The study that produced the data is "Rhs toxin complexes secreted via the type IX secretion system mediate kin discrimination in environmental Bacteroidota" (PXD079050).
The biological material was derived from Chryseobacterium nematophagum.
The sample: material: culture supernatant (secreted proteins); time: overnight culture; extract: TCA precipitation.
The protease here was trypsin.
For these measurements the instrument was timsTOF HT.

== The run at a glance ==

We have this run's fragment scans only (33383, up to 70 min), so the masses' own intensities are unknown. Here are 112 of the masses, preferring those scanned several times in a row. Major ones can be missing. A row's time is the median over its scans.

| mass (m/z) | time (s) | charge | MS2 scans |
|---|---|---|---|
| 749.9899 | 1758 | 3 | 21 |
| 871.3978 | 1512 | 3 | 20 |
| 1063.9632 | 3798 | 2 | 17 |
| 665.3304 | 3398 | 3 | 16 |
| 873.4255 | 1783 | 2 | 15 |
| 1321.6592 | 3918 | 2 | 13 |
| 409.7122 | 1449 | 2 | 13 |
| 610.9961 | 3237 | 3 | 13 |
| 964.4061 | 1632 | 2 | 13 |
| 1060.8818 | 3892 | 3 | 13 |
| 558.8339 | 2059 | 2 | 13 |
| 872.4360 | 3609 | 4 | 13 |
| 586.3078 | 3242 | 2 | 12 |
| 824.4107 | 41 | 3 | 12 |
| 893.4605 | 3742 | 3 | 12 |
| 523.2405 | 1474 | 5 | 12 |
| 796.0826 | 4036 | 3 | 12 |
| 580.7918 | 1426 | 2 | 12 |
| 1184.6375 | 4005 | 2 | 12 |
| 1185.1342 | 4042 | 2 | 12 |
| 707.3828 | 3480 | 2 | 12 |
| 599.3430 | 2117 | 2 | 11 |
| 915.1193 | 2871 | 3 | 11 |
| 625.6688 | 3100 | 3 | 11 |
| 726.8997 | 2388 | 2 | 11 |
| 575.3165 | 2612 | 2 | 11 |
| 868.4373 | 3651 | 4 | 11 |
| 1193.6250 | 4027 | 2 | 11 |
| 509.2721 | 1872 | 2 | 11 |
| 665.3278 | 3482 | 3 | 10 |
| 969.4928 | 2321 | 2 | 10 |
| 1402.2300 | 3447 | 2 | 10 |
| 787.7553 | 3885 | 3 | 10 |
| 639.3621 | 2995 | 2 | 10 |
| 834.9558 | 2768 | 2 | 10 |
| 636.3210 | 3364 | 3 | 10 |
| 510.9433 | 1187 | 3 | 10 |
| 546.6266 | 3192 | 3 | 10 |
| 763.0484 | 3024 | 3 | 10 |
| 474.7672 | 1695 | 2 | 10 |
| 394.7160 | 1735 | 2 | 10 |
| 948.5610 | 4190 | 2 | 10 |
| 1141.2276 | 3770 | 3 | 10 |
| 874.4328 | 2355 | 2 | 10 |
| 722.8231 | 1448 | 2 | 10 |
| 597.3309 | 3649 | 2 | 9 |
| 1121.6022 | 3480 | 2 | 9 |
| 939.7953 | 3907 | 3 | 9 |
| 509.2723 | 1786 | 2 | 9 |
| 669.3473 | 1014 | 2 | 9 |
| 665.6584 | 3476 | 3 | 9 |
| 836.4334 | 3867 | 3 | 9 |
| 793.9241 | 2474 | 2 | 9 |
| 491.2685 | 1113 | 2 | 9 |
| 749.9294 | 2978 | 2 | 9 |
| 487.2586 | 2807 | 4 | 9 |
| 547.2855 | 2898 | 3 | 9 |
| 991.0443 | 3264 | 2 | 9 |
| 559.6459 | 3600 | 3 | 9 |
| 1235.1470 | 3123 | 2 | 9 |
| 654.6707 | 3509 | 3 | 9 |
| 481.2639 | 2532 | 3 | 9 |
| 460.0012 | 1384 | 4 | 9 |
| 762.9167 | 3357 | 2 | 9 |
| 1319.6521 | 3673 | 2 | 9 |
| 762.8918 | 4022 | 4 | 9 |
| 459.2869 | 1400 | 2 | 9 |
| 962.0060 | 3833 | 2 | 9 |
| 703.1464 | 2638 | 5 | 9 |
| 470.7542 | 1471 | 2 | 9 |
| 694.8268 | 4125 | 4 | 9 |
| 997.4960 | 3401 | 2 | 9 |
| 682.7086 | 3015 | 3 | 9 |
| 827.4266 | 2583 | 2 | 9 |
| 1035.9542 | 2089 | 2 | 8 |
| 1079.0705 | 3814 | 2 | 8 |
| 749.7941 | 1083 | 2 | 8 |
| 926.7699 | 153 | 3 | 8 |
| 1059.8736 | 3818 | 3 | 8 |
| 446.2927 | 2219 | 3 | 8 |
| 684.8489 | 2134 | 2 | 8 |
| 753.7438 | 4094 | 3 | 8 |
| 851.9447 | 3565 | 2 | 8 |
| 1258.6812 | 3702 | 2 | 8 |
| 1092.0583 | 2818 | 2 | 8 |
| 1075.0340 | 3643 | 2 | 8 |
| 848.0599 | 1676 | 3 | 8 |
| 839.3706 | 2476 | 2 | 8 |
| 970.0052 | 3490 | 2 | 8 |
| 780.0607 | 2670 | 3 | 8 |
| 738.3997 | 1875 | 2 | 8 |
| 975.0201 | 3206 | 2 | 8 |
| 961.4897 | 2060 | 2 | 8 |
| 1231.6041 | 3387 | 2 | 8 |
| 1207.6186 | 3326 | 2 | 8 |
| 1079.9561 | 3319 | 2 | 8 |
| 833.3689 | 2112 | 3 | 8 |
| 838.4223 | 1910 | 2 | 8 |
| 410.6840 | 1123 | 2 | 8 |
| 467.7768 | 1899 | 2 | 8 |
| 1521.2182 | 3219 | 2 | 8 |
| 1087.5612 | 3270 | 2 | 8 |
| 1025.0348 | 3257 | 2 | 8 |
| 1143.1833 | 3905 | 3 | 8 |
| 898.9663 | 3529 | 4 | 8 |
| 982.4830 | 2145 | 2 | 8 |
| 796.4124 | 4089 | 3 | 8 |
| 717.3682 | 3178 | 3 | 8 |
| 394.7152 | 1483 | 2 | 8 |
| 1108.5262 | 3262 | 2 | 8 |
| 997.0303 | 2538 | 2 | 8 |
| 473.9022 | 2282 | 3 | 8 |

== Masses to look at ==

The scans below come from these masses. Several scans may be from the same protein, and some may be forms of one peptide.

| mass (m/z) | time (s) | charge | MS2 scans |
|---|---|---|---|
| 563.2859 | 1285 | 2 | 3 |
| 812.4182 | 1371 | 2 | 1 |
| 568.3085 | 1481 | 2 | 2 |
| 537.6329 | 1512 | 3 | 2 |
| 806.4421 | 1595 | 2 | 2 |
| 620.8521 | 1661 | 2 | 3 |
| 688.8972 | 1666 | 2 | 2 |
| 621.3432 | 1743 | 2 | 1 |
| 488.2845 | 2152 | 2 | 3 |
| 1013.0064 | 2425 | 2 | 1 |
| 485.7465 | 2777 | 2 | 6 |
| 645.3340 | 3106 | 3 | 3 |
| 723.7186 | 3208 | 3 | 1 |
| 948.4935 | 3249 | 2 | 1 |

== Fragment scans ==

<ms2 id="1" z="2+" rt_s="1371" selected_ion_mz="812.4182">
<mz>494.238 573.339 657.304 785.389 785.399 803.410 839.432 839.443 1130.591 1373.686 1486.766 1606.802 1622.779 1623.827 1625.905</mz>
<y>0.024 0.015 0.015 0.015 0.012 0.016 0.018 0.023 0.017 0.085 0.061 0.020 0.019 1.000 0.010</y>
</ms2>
What each peak is: 573.339 y5 | 839.432 y7 +HE | 1130.591 y9 +YK | 1373.686 y12 +GAD | 1486.766 y13 +L | 494.238 b5 | 657.304 b6 +Y | 785.389 b7 +K | 803.410 parent-H2O^2 | 1623.827 parent
Peptide call: HLGADYKHELVGER
Conf.: 0.90
Also possible: none
Source protein: Ribosomal protein uS12 methylthiotransferase RimO (rimO, A0A3M7L9S9)

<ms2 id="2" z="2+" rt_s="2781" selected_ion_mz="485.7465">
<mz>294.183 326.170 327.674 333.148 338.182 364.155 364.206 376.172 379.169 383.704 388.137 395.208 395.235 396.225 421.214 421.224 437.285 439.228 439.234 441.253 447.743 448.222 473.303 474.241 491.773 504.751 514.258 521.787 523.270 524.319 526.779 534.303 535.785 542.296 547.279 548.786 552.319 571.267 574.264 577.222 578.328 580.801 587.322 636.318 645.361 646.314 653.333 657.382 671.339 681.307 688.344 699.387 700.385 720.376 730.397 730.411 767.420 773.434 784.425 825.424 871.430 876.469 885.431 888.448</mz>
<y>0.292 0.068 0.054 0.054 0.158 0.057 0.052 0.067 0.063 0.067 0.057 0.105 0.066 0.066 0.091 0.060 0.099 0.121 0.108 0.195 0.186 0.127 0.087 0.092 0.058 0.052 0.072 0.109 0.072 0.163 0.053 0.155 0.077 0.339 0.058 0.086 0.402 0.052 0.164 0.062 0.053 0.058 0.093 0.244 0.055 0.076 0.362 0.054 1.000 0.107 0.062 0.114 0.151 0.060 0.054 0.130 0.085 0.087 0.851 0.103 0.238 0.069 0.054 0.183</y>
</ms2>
What each peak is: 294.183 y2 +FK | 441.253 y3 +F | 542.296 y4 +T | 671.339 y5 +E | 784.425 y6 +L | 653.333 y5-H2O | 383.704 y6-H2O^2
Peptide call: DALETFFK
Conf.: 0.99
Also possible: none
Source protein: Uncharacterized protein (D1632_00015, A0A3M7LF57)

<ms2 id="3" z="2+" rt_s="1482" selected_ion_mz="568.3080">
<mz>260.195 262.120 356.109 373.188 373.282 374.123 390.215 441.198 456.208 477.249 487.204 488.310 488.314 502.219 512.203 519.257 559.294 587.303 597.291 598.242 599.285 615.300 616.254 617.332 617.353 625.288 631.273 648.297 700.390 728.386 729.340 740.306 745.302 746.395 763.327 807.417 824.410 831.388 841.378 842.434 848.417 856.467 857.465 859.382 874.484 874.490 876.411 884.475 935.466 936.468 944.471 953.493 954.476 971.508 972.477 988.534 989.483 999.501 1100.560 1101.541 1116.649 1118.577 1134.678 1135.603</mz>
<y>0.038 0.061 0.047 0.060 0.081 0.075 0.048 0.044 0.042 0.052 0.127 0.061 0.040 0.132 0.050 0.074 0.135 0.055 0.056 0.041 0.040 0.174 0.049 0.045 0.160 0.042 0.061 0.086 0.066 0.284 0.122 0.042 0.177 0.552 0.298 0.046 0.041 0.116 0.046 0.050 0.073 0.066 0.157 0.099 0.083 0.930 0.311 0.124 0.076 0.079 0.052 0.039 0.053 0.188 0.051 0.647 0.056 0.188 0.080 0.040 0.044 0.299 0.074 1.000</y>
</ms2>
What each peak is: 260.195 y2 +IK | 373.282 y3 +L | 488.310 y4 +D | 617.353 y5 +E | 746.395 y6 +E | 874.490 y7 +K | 988.534 y8 +N | 262.120 b2 +FN | 390.215 b3 +K | 519.257 b4 +E | 648.297 b5 +E | 763.327 b6 +D | 876.411 b7 +L | 728.386 y6-H2O | 857.465 y7-NH3 | 971.508 y8-NH3 | 373.188 b3-NH3 | 631.273 b5-NH3 | 859.382 b7-NH3 | 972.477 b8-NH3 | 848.417 a7 | 559.294 parent-H2O^2 | 1135.603 parent | 356.109 int EED-H2O | 374.123 int EED | 487.204 int EEDL | 502.219 int KEED
Peptide call: FNKEEDLIK
Conf.: 0.99
Also possible: none
Source protein: Uncharacterized protein (D1632_00015, A0A3M7LF57)

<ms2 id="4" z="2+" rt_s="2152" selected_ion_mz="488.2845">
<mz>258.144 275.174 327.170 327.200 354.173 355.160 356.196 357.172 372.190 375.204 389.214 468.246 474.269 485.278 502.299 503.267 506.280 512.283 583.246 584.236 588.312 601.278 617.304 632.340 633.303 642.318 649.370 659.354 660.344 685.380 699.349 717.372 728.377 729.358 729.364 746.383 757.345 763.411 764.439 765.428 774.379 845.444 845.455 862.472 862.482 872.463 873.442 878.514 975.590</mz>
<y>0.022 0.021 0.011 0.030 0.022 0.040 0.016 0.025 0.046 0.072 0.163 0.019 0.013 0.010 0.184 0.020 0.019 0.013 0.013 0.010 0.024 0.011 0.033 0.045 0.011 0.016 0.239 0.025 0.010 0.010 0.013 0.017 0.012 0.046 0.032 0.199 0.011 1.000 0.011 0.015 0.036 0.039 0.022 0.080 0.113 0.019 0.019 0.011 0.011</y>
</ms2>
What each peak is: 275.174 y2 +QK | 389.214 y3 +N | 502.299 y4 +L | 649.370 y5 +F | 763.411 y6 +N | 862.482 y7 +V | 327.200 b3 +LVN | 474.269 b4 +F | 258.144 y2-NH3 | 372.190 y3-NH3 | 485.278 y4-NH3 | 632.340 y5-NH3 | 746.383 y6-NH3 | 845.455 y7-NH3 | 356.196 int LNQ | 375.204 int NFL
Peptide call: LVNFLNQK
Conf.: 0.99
Also possible: none
Source protein: Uncharacterized protein (D1632_00015, A0A3M7LF57)

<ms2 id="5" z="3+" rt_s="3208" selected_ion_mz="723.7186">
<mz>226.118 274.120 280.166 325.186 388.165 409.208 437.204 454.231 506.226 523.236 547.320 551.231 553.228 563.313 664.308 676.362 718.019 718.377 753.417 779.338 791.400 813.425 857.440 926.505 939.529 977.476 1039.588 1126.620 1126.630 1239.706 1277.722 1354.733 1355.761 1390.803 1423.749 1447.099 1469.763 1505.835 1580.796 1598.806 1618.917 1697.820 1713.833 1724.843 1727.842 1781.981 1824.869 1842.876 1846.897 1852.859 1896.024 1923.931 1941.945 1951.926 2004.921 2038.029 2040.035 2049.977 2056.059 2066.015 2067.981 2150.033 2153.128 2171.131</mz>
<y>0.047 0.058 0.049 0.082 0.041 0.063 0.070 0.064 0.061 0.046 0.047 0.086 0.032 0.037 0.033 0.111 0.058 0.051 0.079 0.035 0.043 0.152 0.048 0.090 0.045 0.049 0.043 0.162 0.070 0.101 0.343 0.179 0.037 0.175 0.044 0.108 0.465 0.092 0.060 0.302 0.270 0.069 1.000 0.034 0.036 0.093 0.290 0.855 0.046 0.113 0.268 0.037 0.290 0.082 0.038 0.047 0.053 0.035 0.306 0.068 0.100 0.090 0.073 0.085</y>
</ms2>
What each peak is: 939.529 y8 | 1277.722 y11 +PLQ | 1390.803 y12 +I | 1505.835 y13 +D | 753.417 y13^2 | 1618.917 y14 +I | 1781.981 y15 +Y | 1896.024 y16 +N | 2056.059 y17 +C(cam) | 274.120 b2 +IC(cam) | 388.165 b3 +N | 551.231 b4 +Y | 664.308 b5 +I | 779.338 b6 +D | 2038.029 y17-H2O | 523.236 a4 | 506.226 int NYID
Peptide call: IC(cam)NYIDIPLQHINSDLLK
Conf.: 0.90
Also possible: none
Source protein: Ribosomal protein uS12 methylthiotransferase RimO (rimO, A0A3M7L9S9)

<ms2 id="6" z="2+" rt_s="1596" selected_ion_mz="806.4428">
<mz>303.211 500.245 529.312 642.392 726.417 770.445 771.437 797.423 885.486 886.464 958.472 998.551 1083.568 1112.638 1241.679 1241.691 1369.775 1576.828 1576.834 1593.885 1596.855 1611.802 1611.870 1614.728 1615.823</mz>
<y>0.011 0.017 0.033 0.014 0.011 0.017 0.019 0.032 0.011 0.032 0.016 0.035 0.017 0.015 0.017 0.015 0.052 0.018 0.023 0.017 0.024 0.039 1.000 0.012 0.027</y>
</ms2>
What each peak is: 303.211 y2 +KR | 529.312 y4 +PE | 642.392 y5 +I | 771.437 y6 +Q(deam) | 886.464 y7 +D | 1112.638 y9 +II | 1241.679 y10 +E | 1369.775 y11 +K | 500.245 b4 | 726.417 b6 +II | 1083.568 b9 +DQ(deam)I | 797.423 parent-H2O^2 | 1611.870 parent
Peptide call: NQKEIIDQ(deam)IPEKR
Conf.: 0.98
Also possible: none
Source protein: Uncharacterized protein (D1632_00015, A0A3M7LF57)

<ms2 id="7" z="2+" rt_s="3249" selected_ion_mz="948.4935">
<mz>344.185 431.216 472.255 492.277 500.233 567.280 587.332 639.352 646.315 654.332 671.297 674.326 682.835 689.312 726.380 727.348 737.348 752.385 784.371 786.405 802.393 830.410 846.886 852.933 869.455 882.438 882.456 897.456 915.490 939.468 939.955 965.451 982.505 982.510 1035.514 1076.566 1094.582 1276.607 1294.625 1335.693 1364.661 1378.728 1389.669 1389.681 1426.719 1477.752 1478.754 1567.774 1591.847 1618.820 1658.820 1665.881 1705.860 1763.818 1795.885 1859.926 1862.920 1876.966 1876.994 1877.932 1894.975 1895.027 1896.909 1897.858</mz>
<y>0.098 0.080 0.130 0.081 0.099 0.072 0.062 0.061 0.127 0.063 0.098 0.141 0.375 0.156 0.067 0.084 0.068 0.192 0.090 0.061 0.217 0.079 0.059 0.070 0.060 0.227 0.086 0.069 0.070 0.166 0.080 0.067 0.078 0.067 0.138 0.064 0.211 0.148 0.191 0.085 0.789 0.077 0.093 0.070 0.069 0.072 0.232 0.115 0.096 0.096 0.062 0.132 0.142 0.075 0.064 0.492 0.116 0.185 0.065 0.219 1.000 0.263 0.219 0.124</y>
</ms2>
What each peak is: 492.277 y4 | 639.352 y5 +F | 882.438 y7 +EN | 1094.582 y9 +LV | 1378.728 y12 +GNI | 1665.881 y15 +ISS | 344.185 b3 +TEI | 431.216 b4 +S | 689.312 b7 +SGN | 802.393 b8 +I | 915.490 b9 +L | 1076.566 y9-H2O | 500.233 b5-H2O | 671.297 b7-H2O | 784.371 b8-H2O | 897.456 b9-H2O | 939.468 parent-H2O^2
Peptide call: TEISSGNILVENFTFPK
Conf.: 0.99
Also possible: none
Source protein: Lipoprotein (D1631_15270, A0A3M7TLQ3)
Probably mixed in: TYAAM(ox)RPSATLNAIIDGI, 2+, precursor 947.49. Ions: 965.451 b9 | 1364.661 b13 | 1477.752 b14 | 1705.860 b16

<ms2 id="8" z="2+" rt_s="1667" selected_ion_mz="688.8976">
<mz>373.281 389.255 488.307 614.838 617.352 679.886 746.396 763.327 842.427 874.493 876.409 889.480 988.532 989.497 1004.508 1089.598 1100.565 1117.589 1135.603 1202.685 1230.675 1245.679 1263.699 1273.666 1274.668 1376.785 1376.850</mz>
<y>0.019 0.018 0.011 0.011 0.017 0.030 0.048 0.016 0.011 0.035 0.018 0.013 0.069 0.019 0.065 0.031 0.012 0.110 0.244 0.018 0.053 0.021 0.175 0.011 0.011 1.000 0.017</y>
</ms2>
Against scan 3, the neutral mass is about 241.18 Da heavier. The peaks in common include that scan's y3, y4, y5, y6, y7 and y8. Moved by the same mass: scan 3's b5 to 889.480 (b7 here), b6 to 1004.508 (b8 here), b7 to 1117.589 (b9 here).
What each peak is: 373.281 y3 +LIK | 488.307 y4 +D | 617.352 y5 +E | 746.396 y6 +E | 874.493 y7 +K | 988.532 y8 +N | 1135.603 y9 +F | 1263.699 y10 +K | 389.255 b3 +IKF | 889.480 b7 | 1004.508 b8 +D | 1117.589 b9 +L | 1230.675 b10 +I | 1245.679 y10-H2O | 1100.565 b9-NH3 | 1089.598 a9 | 1202.685 a10 | 679.886 parent-H2O^2 | 1376.785 parent
Peptide call: IKFNKEEDLIK
Conf.: 0.99
Also possible: none
Source protein: Uncharacterized protein (D1632_00015, A0A3M7LF57)

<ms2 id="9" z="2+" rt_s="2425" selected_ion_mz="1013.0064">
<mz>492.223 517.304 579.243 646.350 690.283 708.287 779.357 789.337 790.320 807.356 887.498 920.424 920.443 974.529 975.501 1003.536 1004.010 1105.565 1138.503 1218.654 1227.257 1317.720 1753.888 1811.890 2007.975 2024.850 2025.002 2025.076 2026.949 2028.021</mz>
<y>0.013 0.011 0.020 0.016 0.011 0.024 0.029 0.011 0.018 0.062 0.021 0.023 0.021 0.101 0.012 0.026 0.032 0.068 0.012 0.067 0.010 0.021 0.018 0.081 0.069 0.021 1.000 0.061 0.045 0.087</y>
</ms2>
What each peak is: 517.304 y5 | 646.350 y6 +E | 887.498 y8 +QL | 974.529 y9 +S | 1105.565 y10 +M | 1218.654 y11 +L | 1317.720 y12 +V | 1811.890 y16 | 579.243 b5 | 708.287 b6 +E | 807.356 b7 +V | 920.443 b8 +L | 1138.503 b10 +MS | 690.283 b6-H2O | 789.337 b7-H2O | 790.320 b7-NH3 | 779.357 a7 | 1004.010 parent-H2O^2 | 2025.002 parent
Peptide call: NVYDSEVLMSQLEANGKK
Conf.: 0.99
Also possible: none
Source protein: Ribosomal protein uS12 methylthiotransferase RimO (rimO, A0A3M7L9S9)

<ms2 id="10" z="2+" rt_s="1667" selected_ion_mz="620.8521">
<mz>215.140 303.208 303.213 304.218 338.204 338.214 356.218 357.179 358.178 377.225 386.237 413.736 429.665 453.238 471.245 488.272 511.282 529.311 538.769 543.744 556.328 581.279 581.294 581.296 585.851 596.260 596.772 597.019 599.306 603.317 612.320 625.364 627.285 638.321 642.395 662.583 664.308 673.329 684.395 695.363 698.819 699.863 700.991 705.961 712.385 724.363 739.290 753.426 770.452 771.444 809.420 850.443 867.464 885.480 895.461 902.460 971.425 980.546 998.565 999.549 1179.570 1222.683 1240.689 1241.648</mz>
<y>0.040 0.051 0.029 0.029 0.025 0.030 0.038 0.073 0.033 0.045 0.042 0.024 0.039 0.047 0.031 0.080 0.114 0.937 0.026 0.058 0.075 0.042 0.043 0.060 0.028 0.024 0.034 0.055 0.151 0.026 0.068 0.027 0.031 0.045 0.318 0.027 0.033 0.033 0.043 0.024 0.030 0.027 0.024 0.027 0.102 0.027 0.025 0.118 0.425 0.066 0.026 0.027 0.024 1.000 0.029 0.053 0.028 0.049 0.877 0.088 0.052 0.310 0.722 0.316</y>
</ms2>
Relative to scan 6, this peptide measures about 371.18 Da lighter. The peaks in common include scan 6's y2, y4 and y5. Moved by the same mass: that scan's b9 to 712.385 (b6 here).
What each peak is: 303.213 y2 +KR | 529.311 y4 +PE | 642.395 y5 +I | 770.452 y6 +Q | 885.480 y7 +D | 998.565 y8 +I | 556.328 y9^2 +I | 356.218 b3 +EII | 471.245 b4 +D | 599.306 b5 +Q | 712.385 b6 +I | 625.364 y5-NH3 | 753.426 y6-NH3 | 867.464 y7-H2O | 980.546 y8-H2O | 338.204 b3-H2O | 453.238 b4-H2O | 581.294 b5-H2O | 695.363 b6-NH3 | 215.140 a2 | 684.395 a6 | 1240.689 parent | 357.179 int IDQ
Peptide call: EIIDQIPEKR
Conf.: 0.99
Also possible: none
Source protein: Uncharacterized protein (D1632_00015, A0A3M7LF57)

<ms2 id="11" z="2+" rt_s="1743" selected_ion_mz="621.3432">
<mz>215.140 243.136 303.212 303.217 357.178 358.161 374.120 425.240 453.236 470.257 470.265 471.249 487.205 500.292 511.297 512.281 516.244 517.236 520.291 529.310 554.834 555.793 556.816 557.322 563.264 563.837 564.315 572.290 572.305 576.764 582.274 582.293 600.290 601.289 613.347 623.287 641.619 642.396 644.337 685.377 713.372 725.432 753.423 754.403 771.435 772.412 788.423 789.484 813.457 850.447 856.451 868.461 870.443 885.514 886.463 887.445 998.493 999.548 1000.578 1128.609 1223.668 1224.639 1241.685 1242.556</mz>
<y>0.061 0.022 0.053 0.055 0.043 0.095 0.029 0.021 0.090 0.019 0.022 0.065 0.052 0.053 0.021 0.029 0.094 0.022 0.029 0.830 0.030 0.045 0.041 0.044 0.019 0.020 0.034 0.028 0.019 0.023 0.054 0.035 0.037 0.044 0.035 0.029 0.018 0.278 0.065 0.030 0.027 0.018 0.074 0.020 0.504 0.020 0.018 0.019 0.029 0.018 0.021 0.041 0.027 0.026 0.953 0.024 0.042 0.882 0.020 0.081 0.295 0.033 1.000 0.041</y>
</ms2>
Relative to scan 10, the neutral mass is about 0.98 Da heavier. Recurring here: that scan's b4, y2, y4 and y5. Moved by the same mass: scan 10's b5 to 600.290, b6 to 713.372, y6 to 771.435, y7 to 886.463, y8 to 999.548.
What each peak is: 303.212 y2 +KR | 529.310 y4 +PE | 642.396 y5 +I | 771.435 y6 +Q(deam) | 886.463 y7 +D | 999.548 y8 +I | 556.816 y9^2 +I | 243.136 b2 +EI | 471.249 b4 +ID | 600.290 b5 +Q(deam) | 713.372 b6 +I | 511.297 y4-H2O | 512.281 y4-NH3 | 753.423 y6-H2O | 754.403 y6-NH3 | 868.461 y7-H2O | 453.236 b4-H2O | 582.274 b5-H2O | 215.140 a2 | 572.290 a5 | 685.377 a6 | 358.161 int IDQ(deam) | 557.322 y9^2+i
Peptide call: EIIDQ(deam)IPEKR
Conf.: 0.99
Also possible: none
Source protein: Uncharacterized protein (D1632_00015, A0A3M7LF57)

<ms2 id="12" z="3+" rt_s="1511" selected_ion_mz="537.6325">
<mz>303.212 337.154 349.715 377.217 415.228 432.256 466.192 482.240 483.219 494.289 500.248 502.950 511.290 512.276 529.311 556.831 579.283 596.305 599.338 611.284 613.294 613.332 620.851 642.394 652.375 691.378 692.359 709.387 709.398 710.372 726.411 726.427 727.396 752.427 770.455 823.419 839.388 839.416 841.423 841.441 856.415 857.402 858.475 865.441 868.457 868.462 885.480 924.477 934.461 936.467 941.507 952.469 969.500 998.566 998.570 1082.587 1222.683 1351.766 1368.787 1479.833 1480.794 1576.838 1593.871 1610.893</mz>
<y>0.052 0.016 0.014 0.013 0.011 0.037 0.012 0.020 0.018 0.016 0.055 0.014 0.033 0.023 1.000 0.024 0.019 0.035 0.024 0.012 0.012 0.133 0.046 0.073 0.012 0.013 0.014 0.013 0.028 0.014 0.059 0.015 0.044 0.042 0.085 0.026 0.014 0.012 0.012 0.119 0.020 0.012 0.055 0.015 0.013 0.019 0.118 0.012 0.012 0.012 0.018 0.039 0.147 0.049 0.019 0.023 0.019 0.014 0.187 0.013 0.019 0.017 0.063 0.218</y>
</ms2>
Relative to scan 6, this peptide measures about 1.00 Da lighter. The peaks in common include scan 6's b4, b6, y2, y4 and y5. Shifted by that mass: that scan's b9 to 1082.587, y6 to 770.455, y7 to 885.480, y11 to 1368.787.
What each peak is: 303.212 y2 +KR | 432.256 y3 +E | 529.311 y4 +P | 642.394 y5 +I | 770.455 y6 +Q | 885.480 y7 +D | 998.566 y8 +I | 620.851 y10^2 +EI | 1368.787 y11 +K | 500.248 b4 | 613.332 b5 +I | 726.411 b6 +I | 841.441 b7 +D | 969.500 b8 +Q | 1082.587 b9 +I | 415.228 y3-NH3 | 377.217 y6-NH3^2 | 868.457 y7-NH3 | 1222.683 y10-H2O | 1351.766 y11-NH3 | 1479.833 y12-NH3 | 482.240 b4-H2O | 483.219 b4-NH3 | 596.305 b5-NH3 | 709.387 b6-NH3 | 952.469 b8-NH3 | 710.372 b12-NH3^2 | 941.507 a8 | 1610.893 parent
Peptide call: NQKEIIDQIPEKR
Conf.: 0.99
Also possible: none
Source protein: Uncharacterized protein (D1632_00015, A0A3M7LF57)

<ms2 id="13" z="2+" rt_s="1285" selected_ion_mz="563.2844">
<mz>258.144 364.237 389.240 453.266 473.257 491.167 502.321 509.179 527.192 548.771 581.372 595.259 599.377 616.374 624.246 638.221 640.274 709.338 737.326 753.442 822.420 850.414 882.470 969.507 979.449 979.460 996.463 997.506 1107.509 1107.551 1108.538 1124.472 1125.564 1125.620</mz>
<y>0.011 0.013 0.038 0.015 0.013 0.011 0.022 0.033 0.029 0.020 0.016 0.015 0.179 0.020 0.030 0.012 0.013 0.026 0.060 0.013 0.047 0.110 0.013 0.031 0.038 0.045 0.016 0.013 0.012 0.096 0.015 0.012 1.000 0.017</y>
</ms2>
What each peak is: no assignments
Peptide call: not identified

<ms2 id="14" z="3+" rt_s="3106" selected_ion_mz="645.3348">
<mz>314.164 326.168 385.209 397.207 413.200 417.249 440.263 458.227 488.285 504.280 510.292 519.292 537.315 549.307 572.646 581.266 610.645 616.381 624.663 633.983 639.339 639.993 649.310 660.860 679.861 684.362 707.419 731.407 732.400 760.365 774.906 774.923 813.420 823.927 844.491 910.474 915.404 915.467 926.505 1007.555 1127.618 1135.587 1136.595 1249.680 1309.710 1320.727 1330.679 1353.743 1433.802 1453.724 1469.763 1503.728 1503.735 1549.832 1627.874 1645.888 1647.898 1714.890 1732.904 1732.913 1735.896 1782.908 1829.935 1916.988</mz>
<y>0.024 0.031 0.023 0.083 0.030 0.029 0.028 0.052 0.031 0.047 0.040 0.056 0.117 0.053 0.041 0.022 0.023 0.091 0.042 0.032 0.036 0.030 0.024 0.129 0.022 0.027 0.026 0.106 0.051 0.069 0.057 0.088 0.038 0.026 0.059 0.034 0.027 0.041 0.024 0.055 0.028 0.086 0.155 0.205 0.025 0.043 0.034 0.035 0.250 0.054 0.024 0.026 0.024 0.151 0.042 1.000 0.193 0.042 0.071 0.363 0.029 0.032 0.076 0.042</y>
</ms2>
What each peak is: no assignments
Peptide call: no reliable match

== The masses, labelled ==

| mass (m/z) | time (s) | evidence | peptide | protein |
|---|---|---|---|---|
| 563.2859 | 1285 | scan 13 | unassigned | - |
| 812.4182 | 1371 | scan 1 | HLGADYKHELVGER | rimO |
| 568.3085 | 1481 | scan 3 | FNKEEDLIK | Uncharacterized protein (A0A3M7LF57) |
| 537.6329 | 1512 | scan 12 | NQKEIIDQIPEKR | Uncharacterized protein (A0A3M7LF57) |
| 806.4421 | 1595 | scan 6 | NQKEIIDQ(deam)IPEKR | Uncharacterized protein (A0A3M7LF57) |
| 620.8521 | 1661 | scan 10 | EIIDQIPEKR | Uncharacterized protein (A0A3M7LF57) |
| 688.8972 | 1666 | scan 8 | IKFNKEEDLIK | Uncharacterized protein (A0A3M7LF57) |
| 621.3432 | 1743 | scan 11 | EIIDQ(deam)IPEKR | Uncharacterized protein (A0A3M7LF57) |
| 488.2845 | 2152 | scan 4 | LVNFLNQK | Uncharacterized protein (A0A3M7LF57) |
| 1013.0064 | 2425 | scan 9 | NVYDSEVLMSQLEANGKK | rimO |
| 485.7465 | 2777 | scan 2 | DALETFFK | Uncharacterized protein (A0A3M7LF57) |
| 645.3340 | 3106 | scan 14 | unassigned | - |
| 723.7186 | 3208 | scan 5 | IC(cam)NYIDIPLQHINSDLLK | rimO |
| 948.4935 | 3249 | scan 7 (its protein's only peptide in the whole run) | TEISSGNILVENFTFPK | Lipoprotein (A0A3M7TLQ3) (rests on one peptide) |

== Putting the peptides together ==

- Scans 1, 5 and 9: 3 peptides of Ribosomal protein uS12 methylthiotransferase RimO (rimO, A0A3M7L9S9). These scans cover residues 21-38, 118-131 and 247-264 of its 433 residues.
- Scans 2, 3, 4, 6, 8, 10, 11 and 12: 6 peptides of Uncharacterized protein (D1632_00015, A0A3M7LF57). These scans cover residues 188-208 and 212-230 of its 230 residues.